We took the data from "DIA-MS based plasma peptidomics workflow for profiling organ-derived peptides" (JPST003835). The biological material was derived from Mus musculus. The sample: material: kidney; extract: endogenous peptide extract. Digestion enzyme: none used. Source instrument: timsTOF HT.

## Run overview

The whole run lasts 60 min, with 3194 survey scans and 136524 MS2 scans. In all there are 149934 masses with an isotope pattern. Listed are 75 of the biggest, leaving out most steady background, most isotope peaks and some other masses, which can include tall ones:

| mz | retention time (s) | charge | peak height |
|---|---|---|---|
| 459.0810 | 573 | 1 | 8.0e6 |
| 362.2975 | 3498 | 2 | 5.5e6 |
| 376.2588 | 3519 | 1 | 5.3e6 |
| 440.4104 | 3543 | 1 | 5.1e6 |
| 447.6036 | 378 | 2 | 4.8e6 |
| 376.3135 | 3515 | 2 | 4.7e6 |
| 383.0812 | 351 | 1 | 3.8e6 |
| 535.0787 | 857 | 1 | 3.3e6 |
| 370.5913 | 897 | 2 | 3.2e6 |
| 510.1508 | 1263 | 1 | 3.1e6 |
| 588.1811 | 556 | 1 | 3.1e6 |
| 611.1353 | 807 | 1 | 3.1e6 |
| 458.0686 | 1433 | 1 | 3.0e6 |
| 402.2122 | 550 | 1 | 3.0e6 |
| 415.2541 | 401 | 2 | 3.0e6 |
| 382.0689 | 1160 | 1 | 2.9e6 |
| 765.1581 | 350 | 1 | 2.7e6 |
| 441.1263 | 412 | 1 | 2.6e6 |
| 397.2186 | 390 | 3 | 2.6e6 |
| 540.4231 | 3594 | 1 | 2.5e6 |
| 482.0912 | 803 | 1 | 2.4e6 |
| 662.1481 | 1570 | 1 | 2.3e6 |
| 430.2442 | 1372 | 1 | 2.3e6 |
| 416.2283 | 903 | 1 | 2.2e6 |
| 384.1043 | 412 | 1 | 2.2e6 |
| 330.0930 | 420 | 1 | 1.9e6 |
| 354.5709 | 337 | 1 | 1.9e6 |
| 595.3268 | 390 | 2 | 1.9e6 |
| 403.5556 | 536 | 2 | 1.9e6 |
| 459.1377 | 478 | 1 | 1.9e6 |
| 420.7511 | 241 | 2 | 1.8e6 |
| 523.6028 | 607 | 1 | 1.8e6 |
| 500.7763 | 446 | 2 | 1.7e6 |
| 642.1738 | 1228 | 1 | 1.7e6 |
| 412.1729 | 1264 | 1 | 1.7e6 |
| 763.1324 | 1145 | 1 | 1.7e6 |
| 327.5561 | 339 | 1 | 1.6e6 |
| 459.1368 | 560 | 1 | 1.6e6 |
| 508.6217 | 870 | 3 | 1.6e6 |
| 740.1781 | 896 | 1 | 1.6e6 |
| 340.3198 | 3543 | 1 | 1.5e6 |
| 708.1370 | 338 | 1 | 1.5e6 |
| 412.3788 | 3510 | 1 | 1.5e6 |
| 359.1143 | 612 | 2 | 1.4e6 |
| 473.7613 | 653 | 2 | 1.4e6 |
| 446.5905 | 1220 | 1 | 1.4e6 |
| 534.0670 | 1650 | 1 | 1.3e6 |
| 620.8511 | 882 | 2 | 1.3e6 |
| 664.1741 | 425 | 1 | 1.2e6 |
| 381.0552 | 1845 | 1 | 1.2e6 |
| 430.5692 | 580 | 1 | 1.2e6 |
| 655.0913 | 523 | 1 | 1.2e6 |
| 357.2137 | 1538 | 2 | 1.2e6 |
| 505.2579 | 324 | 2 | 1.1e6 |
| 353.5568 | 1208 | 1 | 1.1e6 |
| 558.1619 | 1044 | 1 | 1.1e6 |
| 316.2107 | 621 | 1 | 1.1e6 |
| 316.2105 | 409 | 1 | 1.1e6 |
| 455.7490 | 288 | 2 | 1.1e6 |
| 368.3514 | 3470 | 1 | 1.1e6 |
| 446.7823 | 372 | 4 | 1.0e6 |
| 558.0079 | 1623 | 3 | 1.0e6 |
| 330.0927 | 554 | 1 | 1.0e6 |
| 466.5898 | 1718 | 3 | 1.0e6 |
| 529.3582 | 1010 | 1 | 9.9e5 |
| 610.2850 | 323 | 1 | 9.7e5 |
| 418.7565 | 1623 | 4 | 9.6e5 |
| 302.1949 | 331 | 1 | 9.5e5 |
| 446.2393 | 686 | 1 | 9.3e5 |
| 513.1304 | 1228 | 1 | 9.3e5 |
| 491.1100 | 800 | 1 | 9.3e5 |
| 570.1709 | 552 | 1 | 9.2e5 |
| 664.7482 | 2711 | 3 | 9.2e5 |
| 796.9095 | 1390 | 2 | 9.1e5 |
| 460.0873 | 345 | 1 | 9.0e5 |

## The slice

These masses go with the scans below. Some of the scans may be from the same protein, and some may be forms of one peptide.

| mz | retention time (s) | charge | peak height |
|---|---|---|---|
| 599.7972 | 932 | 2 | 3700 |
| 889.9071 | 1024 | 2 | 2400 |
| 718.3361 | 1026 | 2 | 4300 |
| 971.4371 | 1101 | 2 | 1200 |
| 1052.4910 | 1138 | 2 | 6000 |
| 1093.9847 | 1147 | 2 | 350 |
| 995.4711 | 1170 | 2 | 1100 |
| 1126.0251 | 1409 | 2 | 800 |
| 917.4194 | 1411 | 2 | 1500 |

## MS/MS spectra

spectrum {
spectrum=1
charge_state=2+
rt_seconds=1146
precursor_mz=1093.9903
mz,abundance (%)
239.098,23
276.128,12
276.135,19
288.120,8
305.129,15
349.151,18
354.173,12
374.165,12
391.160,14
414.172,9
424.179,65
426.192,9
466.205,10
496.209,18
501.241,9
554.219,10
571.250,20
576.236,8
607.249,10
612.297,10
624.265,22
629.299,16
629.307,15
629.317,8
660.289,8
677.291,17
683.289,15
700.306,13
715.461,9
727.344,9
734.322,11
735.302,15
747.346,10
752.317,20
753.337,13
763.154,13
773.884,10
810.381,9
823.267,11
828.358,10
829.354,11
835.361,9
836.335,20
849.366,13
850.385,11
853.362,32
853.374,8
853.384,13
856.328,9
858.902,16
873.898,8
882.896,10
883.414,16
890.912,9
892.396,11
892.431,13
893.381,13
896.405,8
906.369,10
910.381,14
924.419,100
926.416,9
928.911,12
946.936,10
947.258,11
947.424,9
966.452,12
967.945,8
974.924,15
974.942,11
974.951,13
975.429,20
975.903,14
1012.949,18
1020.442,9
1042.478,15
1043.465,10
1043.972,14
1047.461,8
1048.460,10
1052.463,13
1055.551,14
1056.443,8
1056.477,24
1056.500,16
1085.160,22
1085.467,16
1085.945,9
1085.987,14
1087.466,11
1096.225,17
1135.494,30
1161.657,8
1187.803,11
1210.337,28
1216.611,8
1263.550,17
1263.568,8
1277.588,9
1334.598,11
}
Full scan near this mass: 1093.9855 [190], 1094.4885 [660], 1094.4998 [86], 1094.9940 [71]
Peptide: SASYSQQTGPQQPQQFQGYG
ID confidence: very strong
Assigned peaks: y_2 at 239.10, int QGY at 349.15, b_4-H2O at 391.16, y_4 at 424.18, b_5 at 496.21, int PQQF at 501.24, y_5-NH3 at 554.22, y_5 at 571.25, b_6 at 624.27, int PQQFQ at 629.30, b_7-H2O at 734.32, b_7-NH3 at 735.30, b_7 at 752.32, b_8-H2O at 835.36, b_8-NH3 at 836.34, b_8 at 853.37, b_9-H2O at 892.40, b_9-NH3 at 893.38, b_9 at 910.38, y_8 at 924.42, y_9 at 1052.46, parent-NH3 2+ at 1085.47, b_11 at 1135.49, b_12 at 1263.57, y_11 at 1277.59, y_12 at 1334.60

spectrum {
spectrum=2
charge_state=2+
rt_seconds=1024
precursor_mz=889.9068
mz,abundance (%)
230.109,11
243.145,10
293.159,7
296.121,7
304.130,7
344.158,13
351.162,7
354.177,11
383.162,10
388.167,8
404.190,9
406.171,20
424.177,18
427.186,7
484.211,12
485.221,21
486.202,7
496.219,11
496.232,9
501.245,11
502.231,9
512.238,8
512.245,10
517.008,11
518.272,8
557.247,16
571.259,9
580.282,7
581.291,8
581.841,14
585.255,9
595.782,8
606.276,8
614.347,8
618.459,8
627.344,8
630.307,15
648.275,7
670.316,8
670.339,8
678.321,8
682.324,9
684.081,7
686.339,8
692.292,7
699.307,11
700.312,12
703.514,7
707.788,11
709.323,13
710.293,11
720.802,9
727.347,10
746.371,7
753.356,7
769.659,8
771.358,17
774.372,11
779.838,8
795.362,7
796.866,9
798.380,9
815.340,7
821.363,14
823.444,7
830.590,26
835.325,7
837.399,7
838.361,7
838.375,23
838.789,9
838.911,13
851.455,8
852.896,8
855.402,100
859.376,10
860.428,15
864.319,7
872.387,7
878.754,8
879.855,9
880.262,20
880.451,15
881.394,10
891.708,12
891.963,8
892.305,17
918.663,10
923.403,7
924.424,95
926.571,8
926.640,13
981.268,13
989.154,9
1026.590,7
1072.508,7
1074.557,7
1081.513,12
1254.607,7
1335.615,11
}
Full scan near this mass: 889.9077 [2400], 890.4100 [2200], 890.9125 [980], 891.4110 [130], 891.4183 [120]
Compared with scan 1, the neutral mass is about 408.17 Da lighter. Recurring here: that scan's y_4, y_5 and y_8. Shifted by that mass: scan 1's b_7 to 344.16 (b_3 here), b_12 to 855.40 (b_8 here).
Peptide: SQQTGPQQPQQFQGYG
ID confidence: very strong
Assigned peaks: y_3 at 296.12, b_3 at 344.16, int PQQ at 354.18, y_4 at 424.18, b_4-H2O at 427.19, b_5-H2O at 484.21, int FQGY at 496.22, int PQQF at 501.25, b_5 at 502.23, y_5 at 571.26, y_6 at 699.31, b_7-H2O at 709.32, b_7 at 727.35, b_8-H2O at 837.40, b_8-NH3 at 838.38, b_8 at 855.40, parent-NH3 2+ at 881.39, y_8 at 924.42

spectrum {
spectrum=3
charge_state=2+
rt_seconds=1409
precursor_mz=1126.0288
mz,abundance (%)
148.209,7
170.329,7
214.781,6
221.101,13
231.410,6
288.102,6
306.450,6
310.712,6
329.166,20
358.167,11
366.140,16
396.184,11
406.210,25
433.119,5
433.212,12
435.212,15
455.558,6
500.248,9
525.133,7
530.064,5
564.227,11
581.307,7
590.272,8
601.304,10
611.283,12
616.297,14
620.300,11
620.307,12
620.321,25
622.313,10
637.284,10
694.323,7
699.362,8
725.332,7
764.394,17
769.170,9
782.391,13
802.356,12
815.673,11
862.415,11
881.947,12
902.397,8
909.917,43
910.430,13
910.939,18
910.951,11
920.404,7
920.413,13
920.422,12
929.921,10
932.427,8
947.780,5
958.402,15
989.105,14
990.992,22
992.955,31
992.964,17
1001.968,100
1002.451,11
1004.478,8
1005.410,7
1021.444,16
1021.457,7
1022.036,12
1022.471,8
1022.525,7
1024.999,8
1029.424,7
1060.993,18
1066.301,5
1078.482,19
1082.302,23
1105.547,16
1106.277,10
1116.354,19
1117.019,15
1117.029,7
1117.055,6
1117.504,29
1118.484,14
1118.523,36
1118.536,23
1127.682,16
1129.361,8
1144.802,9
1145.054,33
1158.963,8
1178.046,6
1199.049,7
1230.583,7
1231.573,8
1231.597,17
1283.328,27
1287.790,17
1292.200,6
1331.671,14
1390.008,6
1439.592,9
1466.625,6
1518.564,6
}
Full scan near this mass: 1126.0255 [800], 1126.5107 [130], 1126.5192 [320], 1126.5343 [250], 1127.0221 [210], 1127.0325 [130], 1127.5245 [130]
Peptide: FTPSPASTMTPPSSGANPYARN
ID confidence: strong
Assigned peaks: b_4 at 433.21, b_6 at 601.30, y_5 at 620.32, y_8 at 862.42, b_9-H2O at 902.40, y_18 2+ at 909.92, b_9 at 920.42, y_9-NH3 at 932.43, y_20-H2O 2+ at 992.96, y_20 2+ at 1001.97, b_10 at 1021.46, parent-H2O 2+ at 1117.02, parent-NH3 2+ at 1117.50, b_11 at 1118.52, y_12 at 1230.58

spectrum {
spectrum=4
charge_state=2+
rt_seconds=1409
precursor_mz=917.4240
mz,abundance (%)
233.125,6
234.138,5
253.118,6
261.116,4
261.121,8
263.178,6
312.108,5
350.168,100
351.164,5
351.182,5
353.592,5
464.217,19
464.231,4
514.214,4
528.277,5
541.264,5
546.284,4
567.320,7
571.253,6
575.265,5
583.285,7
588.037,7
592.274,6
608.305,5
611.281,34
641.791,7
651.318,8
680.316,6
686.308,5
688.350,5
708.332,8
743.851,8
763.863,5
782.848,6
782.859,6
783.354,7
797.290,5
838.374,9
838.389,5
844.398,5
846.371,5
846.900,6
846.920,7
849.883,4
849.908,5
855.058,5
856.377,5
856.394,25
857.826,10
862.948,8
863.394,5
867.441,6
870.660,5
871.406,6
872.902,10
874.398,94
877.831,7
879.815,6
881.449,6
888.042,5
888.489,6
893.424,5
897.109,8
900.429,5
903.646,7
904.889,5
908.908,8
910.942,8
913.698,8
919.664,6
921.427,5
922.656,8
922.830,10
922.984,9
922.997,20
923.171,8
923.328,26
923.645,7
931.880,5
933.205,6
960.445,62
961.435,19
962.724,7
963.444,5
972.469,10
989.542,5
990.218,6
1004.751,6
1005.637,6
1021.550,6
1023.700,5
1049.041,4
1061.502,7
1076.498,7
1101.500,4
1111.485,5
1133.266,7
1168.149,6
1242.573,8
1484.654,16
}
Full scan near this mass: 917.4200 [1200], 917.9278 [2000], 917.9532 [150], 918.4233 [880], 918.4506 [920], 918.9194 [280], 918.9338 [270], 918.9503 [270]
Peptide: TPSPASTMTPPSSGANPYA
ID confidence: strong
Assigned peaks: y_2 at 253.12, y_3 at 350.17, y_4 at 464.22, b_6 at 541.26, y_6 at 592.27, y_9-NH3 at 846.37, b_9-H2O at 856.39, y_9 at 863.39, b_9 at 874.40, parent-NH3 2+ at 908.91, y_10 at 960.45, y_11 at 1061.50, b_13 at 1242.57, b_16 at 1484.65

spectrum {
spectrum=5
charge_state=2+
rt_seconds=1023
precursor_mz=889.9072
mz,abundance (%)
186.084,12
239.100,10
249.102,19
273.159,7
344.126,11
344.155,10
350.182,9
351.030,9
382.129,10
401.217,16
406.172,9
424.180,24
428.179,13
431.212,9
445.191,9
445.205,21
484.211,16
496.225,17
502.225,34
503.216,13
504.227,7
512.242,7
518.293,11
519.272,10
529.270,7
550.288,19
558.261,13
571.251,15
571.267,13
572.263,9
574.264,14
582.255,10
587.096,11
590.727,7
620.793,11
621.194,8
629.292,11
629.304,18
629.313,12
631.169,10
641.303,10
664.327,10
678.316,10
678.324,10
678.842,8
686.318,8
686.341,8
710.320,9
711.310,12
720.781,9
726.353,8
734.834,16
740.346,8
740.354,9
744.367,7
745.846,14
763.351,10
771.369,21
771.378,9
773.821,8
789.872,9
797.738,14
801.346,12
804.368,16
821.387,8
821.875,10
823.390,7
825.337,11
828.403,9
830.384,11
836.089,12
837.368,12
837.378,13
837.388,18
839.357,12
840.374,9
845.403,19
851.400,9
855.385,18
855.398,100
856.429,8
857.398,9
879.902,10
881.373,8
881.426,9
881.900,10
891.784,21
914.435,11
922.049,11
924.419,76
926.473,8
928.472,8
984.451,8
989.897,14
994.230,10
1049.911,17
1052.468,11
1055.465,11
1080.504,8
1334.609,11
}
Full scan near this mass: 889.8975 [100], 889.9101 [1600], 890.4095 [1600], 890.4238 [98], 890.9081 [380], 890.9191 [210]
Same precursor as scan 2 and at about the same time. The peaks in common include that scan's b_3, b_5, b_8, y_4, y_5 and y_8.
Peptide: SQQTGPQQPQQFQGYG
ID confidence: very strong
Assigned peaks: y_2 at 239.10, b_3 at 344.16, y_4-H2O at 406.17, y_4 at 424.18, b_4-NH3 at 428.18, b_4 at 445.21, b_5-H2O at 484.21, b_5 at 502.23, y_5 at 571.25, b_6-NH3 at 582.26, int PQQFQ at 629.30, b_8-H2O at 837.39, b_8 at 855.40, y_8 at 924.42, y_9 at 1052.47, b_10 at 1080.50, y_12 at 1334.61

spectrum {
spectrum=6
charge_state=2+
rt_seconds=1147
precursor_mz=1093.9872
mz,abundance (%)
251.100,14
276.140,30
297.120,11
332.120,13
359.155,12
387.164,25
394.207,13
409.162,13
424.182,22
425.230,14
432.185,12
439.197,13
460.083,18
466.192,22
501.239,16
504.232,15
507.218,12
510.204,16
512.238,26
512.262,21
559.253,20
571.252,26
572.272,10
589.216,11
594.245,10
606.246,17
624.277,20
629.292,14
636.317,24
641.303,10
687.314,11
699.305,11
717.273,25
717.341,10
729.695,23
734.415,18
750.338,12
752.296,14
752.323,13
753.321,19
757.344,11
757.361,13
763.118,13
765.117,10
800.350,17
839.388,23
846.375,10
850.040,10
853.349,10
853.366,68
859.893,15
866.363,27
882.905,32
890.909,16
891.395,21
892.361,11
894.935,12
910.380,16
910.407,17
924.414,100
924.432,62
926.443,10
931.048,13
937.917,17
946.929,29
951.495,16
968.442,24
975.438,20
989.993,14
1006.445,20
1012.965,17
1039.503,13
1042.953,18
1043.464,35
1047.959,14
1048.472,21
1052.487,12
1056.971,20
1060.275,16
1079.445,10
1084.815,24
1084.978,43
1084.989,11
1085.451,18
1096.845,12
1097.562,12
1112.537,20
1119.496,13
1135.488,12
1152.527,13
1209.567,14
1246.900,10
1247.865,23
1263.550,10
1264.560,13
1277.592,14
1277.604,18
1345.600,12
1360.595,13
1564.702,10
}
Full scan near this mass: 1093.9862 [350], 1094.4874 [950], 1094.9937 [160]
The same precursor as scan 1 and at about the same time. Shared peaks include that scan's b_9, b_11, b_12, y_4, y_5, y_8, y_9 and y_11.
Peptide: SASYSQQTGPQQPQQFQGYG
ID confidence: strong
Assigned peaks: b_4 at 409.16, y_4 at 424.18, y_5 at 571.25, b_6-H2O at 606.25, y_6 at 699.31, b_7 at 752.32, b_8 at 853.37, b_9-H2O at 892.36, b_9 at 910.38, y_8 at 924.41, y_9 at 1052.49, parent-H2O 2+ at 1084.99, parent-NH3 2+ at 1085.45, b_11 at 1135.49, b_12 at 1263.55, b_12 M+1 at 1264.56, y_11 at 1277.59, b_13 at 1360.60

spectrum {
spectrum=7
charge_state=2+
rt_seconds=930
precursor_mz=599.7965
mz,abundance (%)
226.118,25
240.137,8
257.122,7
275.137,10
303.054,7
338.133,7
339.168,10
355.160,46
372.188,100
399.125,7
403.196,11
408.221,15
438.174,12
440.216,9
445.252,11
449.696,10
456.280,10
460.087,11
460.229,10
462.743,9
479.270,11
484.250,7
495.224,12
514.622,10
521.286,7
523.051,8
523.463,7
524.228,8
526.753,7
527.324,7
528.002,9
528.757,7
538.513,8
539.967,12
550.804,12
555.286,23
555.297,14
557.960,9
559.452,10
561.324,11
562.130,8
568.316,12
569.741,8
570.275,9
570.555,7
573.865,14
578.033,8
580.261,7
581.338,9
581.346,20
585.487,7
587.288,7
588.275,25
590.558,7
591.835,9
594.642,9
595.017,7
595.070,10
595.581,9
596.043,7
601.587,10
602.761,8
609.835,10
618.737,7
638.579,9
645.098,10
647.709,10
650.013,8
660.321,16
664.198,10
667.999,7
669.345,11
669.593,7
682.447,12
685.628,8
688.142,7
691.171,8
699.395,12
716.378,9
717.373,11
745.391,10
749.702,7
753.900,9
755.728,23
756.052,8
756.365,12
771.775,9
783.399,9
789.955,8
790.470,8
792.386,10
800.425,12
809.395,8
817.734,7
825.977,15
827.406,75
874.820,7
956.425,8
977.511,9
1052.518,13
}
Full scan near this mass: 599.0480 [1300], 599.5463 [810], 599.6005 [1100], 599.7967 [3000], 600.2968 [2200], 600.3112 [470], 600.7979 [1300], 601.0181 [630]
Peptide: APAPAFSGQPQQ
ID confidence: very strong
Assigned peaks: b_3 at 240.14, y_2 at 275.14, y_3-NH3 at 355.16, y_3 at 372.19, int PAFS at 403.20, b_5 at 408.22, b_6 at 555.30, int PAFSGQ at 588.28, b_9-H2O at 809.40, b_9 at 827.41, b_11 at 1052.52

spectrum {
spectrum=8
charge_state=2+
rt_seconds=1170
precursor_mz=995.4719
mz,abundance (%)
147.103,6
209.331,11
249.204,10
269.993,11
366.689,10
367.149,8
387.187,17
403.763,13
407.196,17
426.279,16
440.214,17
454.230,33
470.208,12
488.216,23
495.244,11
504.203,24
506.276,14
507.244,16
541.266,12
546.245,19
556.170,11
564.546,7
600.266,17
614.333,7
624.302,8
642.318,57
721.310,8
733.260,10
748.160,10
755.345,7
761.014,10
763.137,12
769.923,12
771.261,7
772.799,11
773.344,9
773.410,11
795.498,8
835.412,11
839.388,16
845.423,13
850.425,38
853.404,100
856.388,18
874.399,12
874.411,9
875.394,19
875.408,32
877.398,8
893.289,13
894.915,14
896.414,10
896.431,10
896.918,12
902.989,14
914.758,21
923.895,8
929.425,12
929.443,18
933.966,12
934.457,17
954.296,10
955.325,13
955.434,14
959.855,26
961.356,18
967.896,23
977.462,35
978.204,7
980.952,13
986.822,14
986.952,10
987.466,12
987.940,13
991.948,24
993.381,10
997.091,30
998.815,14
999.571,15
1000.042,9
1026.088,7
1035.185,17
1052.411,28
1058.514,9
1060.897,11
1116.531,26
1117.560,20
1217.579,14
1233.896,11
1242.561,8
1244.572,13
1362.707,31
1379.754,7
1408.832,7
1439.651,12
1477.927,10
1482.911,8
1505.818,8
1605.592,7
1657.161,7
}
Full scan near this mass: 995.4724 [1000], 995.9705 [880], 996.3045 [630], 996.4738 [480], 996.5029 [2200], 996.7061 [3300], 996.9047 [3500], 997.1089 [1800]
Compared with scan 4, the neutral mass is about 156.10 Da heavier. The peaks in common include scan 4's b_6, b_9 and b_13. Shifted by that mass: that scan's y_3 to 506.28 (y_4 here), y_10 to 1116.53 (y_11 here), y_11 to 1217.58 (y_12 here).
Peptide: TPSPASTMTPPSSGANPYAR
ID confidence: strong
Assigned peaks: b_5 at 454.23, y_4 at 506.28, b_6 at 541.27, b_7-H2O at 624.30, b_7 at 642.32, b_8-H2O at 755.35, b_8 at 773.34, y_8 at 835.41, b_9-H2O at 856.39, b_9 at 874.40, y_18 2+ at 896.41, y_18 2+ M+1 at 896.92, parent-NH3 2+ at 986.95, y_11 at 1116.53, y_12 at 1217.58, b_13 at 1242.56

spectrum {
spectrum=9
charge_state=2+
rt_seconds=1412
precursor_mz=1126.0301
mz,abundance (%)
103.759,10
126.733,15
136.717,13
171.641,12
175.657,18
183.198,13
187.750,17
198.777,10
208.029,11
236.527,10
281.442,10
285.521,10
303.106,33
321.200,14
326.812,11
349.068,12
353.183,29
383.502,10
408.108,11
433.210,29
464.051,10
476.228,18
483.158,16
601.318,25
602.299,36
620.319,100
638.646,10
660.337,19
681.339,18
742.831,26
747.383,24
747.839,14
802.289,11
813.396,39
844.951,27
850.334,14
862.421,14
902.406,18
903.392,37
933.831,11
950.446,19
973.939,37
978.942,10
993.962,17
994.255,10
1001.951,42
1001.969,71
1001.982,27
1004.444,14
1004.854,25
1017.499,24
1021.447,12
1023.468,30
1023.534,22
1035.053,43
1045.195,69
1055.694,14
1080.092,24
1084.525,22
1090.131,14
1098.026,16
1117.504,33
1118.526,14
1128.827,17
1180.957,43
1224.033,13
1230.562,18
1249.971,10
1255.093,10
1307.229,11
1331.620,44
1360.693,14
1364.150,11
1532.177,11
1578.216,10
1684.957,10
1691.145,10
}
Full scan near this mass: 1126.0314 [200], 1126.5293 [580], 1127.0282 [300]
The same precursor as scan 3 and at about the same time. Recurring here: scan 3's b_4, b_10, b_11, y_5, y_8, y_12 and y_20 2+.
Peptide: FTPSPASTMTPPSSGANPYARN
ID confidence: strong
Assigned peaks: int PSPA at 353.18, b_4 at 433.21, y_5 at 620.32, y_8 at 862.42, b_9-H2O at 902.41, y_20 2+ at 1001.97, b_10 at 1021.45, parent-NH3 2+ at 1117.50, b_11 at 1118.53, y_12 at 1230.56, y_13 at 1331.62

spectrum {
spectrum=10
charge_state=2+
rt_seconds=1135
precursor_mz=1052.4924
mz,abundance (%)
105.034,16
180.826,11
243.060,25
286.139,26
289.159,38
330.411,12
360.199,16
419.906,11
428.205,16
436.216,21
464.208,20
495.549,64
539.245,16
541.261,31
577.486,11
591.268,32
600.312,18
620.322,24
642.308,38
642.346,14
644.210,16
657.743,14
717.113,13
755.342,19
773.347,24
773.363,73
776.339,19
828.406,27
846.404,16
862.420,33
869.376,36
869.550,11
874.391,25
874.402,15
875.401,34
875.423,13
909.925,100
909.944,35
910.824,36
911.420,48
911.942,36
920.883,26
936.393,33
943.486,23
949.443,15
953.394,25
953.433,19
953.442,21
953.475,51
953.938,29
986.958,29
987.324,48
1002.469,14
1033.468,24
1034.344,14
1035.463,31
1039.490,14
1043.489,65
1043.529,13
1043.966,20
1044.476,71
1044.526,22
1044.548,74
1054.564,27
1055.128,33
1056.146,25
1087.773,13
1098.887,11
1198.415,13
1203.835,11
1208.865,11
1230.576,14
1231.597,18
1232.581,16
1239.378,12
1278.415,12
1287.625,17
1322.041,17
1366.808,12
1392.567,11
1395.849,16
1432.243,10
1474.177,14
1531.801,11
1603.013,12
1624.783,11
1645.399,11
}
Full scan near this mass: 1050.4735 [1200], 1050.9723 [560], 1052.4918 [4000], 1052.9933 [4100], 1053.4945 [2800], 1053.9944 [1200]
Against scan 8, this peptide measures about 114.04 Da heavier. Shared peaks include that scan's b_6, b_7, b_8 and b_9. Shifted by that mass, divided by the ion's charge: that scan's y_4 to 620.32 (y_5 here), y_8 to 949.44 (y_9 here), y_11 to 1230.58 (y_12 here), y_18 2+ to 953.44 (y_19 2+ here).
Peptide: TPSPASTMTPPSSGANPYARN
ID confidence: very strong
Assigned peaks: b_3 at 286.14, y_2 at 289.16, y_3 at 360.20, b_5-H2O at 436.22, b_6 at 541.26, y_5 at 620.32, b_7 at 642.31, b_8-H2O at 755.34, b_8 at 773.35, y_15-H2O 2+ at 773.36, a_9 at 846.40, y_8 at 862.42, b_9 at 874.40, y_18 2+ at 909.93, y_9 at 949.44, y_19 2+ at 953.44, y_19 2+ M+1 at 953.94, parent-H2O 2+ at 1043.49, parent-NH3 2+ at 1043.97, y_12 at 1230.58

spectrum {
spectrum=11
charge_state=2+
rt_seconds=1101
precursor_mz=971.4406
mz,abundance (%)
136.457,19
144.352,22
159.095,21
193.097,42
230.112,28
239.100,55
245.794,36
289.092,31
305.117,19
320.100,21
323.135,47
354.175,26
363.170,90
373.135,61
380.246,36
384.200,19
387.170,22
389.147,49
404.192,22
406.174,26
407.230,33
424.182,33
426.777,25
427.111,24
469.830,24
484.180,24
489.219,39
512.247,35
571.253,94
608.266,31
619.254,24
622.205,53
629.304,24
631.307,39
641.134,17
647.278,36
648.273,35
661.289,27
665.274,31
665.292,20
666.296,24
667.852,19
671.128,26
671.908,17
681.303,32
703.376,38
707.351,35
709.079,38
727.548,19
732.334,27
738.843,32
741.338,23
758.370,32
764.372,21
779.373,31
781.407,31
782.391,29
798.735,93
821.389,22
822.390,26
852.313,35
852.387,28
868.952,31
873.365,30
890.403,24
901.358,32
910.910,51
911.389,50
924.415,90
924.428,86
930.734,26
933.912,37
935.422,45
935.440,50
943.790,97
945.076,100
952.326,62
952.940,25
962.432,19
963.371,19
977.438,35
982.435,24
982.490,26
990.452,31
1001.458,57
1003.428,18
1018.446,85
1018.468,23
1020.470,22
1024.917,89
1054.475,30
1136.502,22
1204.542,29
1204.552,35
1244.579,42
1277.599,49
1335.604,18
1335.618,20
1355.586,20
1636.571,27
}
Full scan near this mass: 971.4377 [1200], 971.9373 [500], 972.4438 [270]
Against scan 5, this peptide measures about 163.07 Da heavier. Recurring here: scan 5's y_2, y_4, y_5 and y_8. Moved by the same mass: scan 5's b_4 to 608.27 (b_5 here), b_5 to 665.29 (b_6 here), b_8 to 1018.47 (b_9 here).
Peptide: YSQQTGPQQPQQFQGYG
ID confidence: strong
Assigned peaks: y_2 at 239.10, y_4-H2O at 406.17, y_4 at 424.18, y_5 at 571.25, b_5 at 608.27, b_6-H2O at 647.28, b_6-NH3 at 648.27, b_6 at 665.29, b_8-NH3 at 873.37, b_8 at 890.40, y_8 at 924.42, parent-H2O 2+ at 962.43, b_9 at 1018.47, y_11 at 1277.60

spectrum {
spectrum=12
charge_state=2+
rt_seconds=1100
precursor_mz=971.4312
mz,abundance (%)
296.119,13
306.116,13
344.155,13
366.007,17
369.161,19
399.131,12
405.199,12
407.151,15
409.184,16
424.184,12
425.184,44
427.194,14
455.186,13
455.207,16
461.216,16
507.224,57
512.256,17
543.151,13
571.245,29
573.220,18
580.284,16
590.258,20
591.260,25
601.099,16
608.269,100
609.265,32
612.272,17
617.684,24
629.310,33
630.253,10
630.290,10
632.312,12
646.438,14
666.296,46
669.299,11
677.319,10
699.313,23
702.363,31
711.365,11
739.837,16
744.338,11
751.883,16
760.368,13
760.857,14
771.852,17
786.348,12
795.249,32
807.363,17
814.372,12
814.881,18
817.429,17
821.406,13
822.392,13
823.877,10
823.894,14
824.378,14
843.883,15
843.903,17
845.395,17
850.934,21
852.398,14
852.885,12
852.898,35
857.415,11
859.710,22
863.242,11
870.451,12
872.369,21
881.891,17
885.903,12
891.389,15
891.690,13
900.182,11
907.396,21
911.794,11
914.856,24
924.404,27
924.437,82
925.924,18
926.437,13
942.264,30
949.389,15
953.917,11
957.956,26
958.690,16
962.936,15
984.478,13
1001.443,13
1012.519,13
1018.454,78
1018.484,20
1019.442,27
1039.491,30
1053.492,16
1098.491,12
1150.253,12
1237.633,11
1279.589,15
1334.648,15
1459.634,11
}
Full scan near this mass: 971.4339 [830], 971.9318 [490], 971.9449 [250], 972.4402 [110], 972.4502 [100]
The same precursor as scan 11 and at about the same time. The peaks in common include scan 11's b_5, b_9, y_4 and y_5.
Peptide: YSQQTGPQQPQQFQGYG
ID confidence: strong
Assigned peaks: y_3 at 296.12, int SQQ at 344.16, y_4-NH3 at 407.15, y_4 at 424.18, int QFQG at 461.22, b_4 at 507.22, y_5 at 571.25, b_5-H2O at 590.26, b_5 at 608.27, int PQQFQ at 629.31, y_6 at 699.31, b_7-H2O at 744.34, y_8-NH3 at 907.40, y_8 at 924.44, parent-NH3 2+ at 962.94, b_9-NH3 at 1001.44, b_9 at 1018.45, b_10-NH3 at 1098.49

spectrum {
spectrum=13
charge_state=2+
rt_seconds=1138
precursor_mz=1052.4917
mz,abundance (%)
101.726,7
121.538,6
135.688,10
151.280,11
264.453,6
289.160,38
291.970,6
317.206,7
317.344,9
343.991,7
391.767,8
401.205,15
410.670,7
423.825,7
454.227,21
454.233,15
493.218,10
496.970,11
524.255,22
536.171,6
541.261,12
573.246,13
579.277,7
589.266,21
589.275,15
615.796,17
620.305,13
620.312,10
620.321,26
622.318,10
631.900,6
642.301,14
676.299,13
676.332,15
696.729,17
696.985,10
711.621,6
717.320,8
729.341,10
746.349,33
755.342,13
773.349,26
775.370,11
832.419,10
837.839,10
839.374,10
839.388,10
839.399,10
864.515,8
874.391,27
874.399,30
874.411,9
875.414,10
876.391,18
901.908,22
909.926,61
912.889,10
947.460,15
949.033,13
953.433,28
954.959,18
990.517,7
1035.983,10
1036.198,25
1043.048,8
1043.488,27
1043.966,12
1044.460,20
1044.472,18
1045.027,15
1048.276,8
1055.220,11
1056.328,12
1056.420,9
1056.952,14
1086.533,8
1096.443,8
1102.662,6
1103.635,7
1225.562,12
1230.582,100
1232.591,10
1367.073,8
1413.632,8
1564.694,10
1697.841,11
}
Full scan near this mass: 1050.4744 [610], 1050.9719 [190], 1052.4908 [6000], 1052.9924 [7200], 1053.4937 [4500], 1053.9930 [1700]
Same precursor as scan 10 and at about the same time. Recurring here: scan 10's b_7, b_8, b_9, y_2, y_5, y_12, y_18 2+ and y_19 2+.
Peptide: TPSPASTMTPPSSGANPYARN
ID confidence: strong
Assigned peaks: y_2 at 289.16, b_5 at 454.23, b_6 at 541.26, int PASTMT at 589.27, y_12 2+ at 615.80, y_5 at 620.31, b_7 at 642.30, y_6-NH3 at 717.32, b_8-H2O at 755.34, b_8 at 773.35, b_9 at 874.40, y_18 2+ at 909.93, y_19 2+ at 953.43, parent-H2O 2+ at 1043.49, parent-NH3 2+ at 1043.97, parent-NH3 2+ M+1 at 1044.46, parent-NH3 2+ M+1 at 1044.47, y_12 at 1230.58, b_17-NH3 at 1564.69

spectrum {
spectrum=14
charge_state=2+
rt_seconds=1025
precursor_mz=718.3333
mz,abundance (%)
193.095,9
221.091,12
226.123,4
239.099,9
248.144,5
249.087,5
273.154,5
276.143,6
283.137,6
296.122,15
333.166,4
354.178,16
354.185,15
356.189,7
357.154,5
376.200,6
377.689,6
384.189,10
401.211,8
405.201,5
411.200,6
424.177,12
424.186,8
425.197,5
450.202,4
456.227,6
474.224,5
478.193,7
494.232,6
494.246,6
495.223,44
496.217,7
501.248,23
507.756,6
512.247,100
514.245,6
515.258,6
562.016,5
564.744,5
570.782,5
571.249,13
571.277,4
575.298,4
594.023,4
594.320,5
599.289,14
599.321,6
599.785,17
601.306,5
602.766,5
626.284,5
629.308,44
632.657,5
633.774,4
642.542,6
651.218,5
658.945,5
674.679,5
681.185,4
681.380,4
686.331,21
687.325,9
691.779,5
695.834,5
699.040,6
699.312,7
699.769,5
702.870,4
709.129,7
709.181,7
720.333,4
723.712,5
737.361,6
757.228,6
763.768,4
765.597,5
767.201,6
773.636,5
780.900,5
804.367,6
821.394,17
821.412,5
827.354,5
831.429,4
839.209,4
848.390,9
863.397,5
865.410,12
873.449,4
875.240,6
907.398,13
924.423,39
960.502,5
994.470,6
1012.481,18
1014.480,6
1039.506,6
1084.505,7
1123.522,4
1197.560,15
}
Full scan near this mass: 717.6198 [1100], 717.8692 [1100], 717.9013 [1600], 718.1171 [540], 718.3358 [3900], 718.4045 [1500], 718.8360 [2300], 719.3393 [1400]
Compared with scan 2, the neutral mass is about 343.15 Da lighter. Recurring here: that scan's y_3, y_4, y_5, y_6 and y_8. Moved by the same mass: scan 2's b_8 to 512.25 (b_5 here).
Peptide: TGPQQPQQFQGYG
ID confidence: very strong
Assigned peaks: y_2-H2O at 221.09, y_2 at 239.10, int GPQ at 283.14, y_3 at 296.12, int PQQ at 354.18, a_4 at 356.19, b_4 at 384.19, int GPQQ at 411.20, y_4 at 424.19, b_5-H2O at 494.23, b_5-NH3 at 495.22, int FQGY at 496.22, b_5 at 512.25, y_5 at 571.25, y_6 at 699.31, b_7-NH3 at 720.33, b_7 at 737.36, y_7 at 827.35, b_8-NH3 at 848.39, b_8 at 865.41, y_8-NH3 at 907.40, y_8 at 924.42, b_9-H2O at 994.47, b_9 at 1012.48, b_10-NH3 at 1123.52, b_11 at 1197.56

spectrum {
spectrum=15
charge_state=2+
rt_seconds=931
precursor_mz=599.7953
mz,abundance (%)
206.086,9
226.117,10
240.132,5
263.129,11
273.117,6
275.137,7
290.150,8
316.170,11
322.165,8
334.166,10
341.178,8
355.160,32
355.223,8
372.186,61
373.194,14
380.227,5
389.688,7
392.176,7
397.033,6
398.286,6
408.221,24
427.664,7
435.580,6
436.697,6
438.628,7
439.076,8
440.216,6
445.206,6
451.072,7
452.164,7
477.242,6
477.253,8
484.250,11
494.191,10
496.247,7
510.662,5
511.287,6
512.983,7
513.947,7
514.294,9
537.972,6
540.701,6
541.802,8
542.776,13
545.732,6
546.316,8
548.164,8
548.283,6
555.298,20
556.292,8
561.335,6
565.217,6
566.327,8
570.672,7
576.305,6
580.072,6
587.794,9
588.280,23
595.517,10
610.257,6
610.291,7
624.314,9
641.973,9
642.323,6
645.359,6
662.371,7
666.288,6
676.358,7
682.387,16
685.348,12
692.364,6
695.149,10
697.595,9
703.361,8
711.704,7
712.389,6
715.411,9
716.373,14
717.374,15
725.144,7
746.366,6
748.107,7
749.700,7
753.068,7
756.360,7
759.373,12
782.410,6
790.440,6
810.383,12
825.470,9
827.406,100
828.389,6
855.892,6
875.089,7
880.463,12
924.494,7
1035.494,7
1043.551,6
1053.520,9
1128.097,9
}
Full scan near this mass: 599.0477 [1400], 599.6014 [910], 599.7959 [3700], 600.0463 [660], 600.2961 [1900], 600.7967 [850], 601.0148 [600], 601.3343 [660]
Same precursor as scan 7 and at about the same time. Shared peaks include scan 7's b_3, b_5, b_6, b_9, y_2 and y_3.
Peptide: APAPAFSGQPQQ
ID confidence: very strong
Assigned peaks: b_3 at 240.13, int SGQ at 273.12, y_2 at 275.14, y_3-NH3 at 355.16, y_3 at 372.19, a_5 at 380.23, b_5 at 408.22, b_6 at 555.30, int PAFSGQ at 588.28, b_7-H2O at 624.31, b_7 at 642.32, b_9-NH3 at 810.38, b_9 at 827.41, b_11-NH3 at 1035.49

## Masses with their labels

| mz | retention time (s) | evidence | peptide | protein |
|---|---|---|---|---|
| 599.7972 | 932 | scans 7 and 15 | APAPAFSGQPQQ | Tfg |
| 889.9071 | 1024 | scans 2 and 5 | SQQTGPQQPQQFQGYG | Tfg |
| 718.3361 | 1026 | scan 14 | TGPQQPQQFQGYG | Tfg |
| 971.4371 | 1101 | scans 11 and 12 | YSQQTGPQQPQQFQGYG | Tfg |
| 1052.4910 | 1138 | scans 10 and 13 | TPSPASTMTPPSSGANPYARN | Tfg |
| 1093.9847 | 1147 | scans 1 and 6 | SASYSQQTGPQQPQQFQGYG | Tfg |
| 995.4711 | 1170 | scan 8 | TPSPASTMTPPSSGANPYAR | Tfg |
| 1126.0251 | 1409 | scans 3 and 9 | FTPSPASTMTPPSSGANPYARN | Tfg |
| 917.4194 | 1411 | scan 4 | TPSPASTMTPPSSGANPYA | Tfg |

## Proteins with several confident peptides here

- Scans 1, 2, 3, 4, 5, 6, 7, 8, 9, 10, 11, 12, 13, 14 and 15: 9 peptides of TFG protein (Tfg, Q9Z1A1). These scans cover residues 270-289, 296-307 and 360-381 of its 397 residues.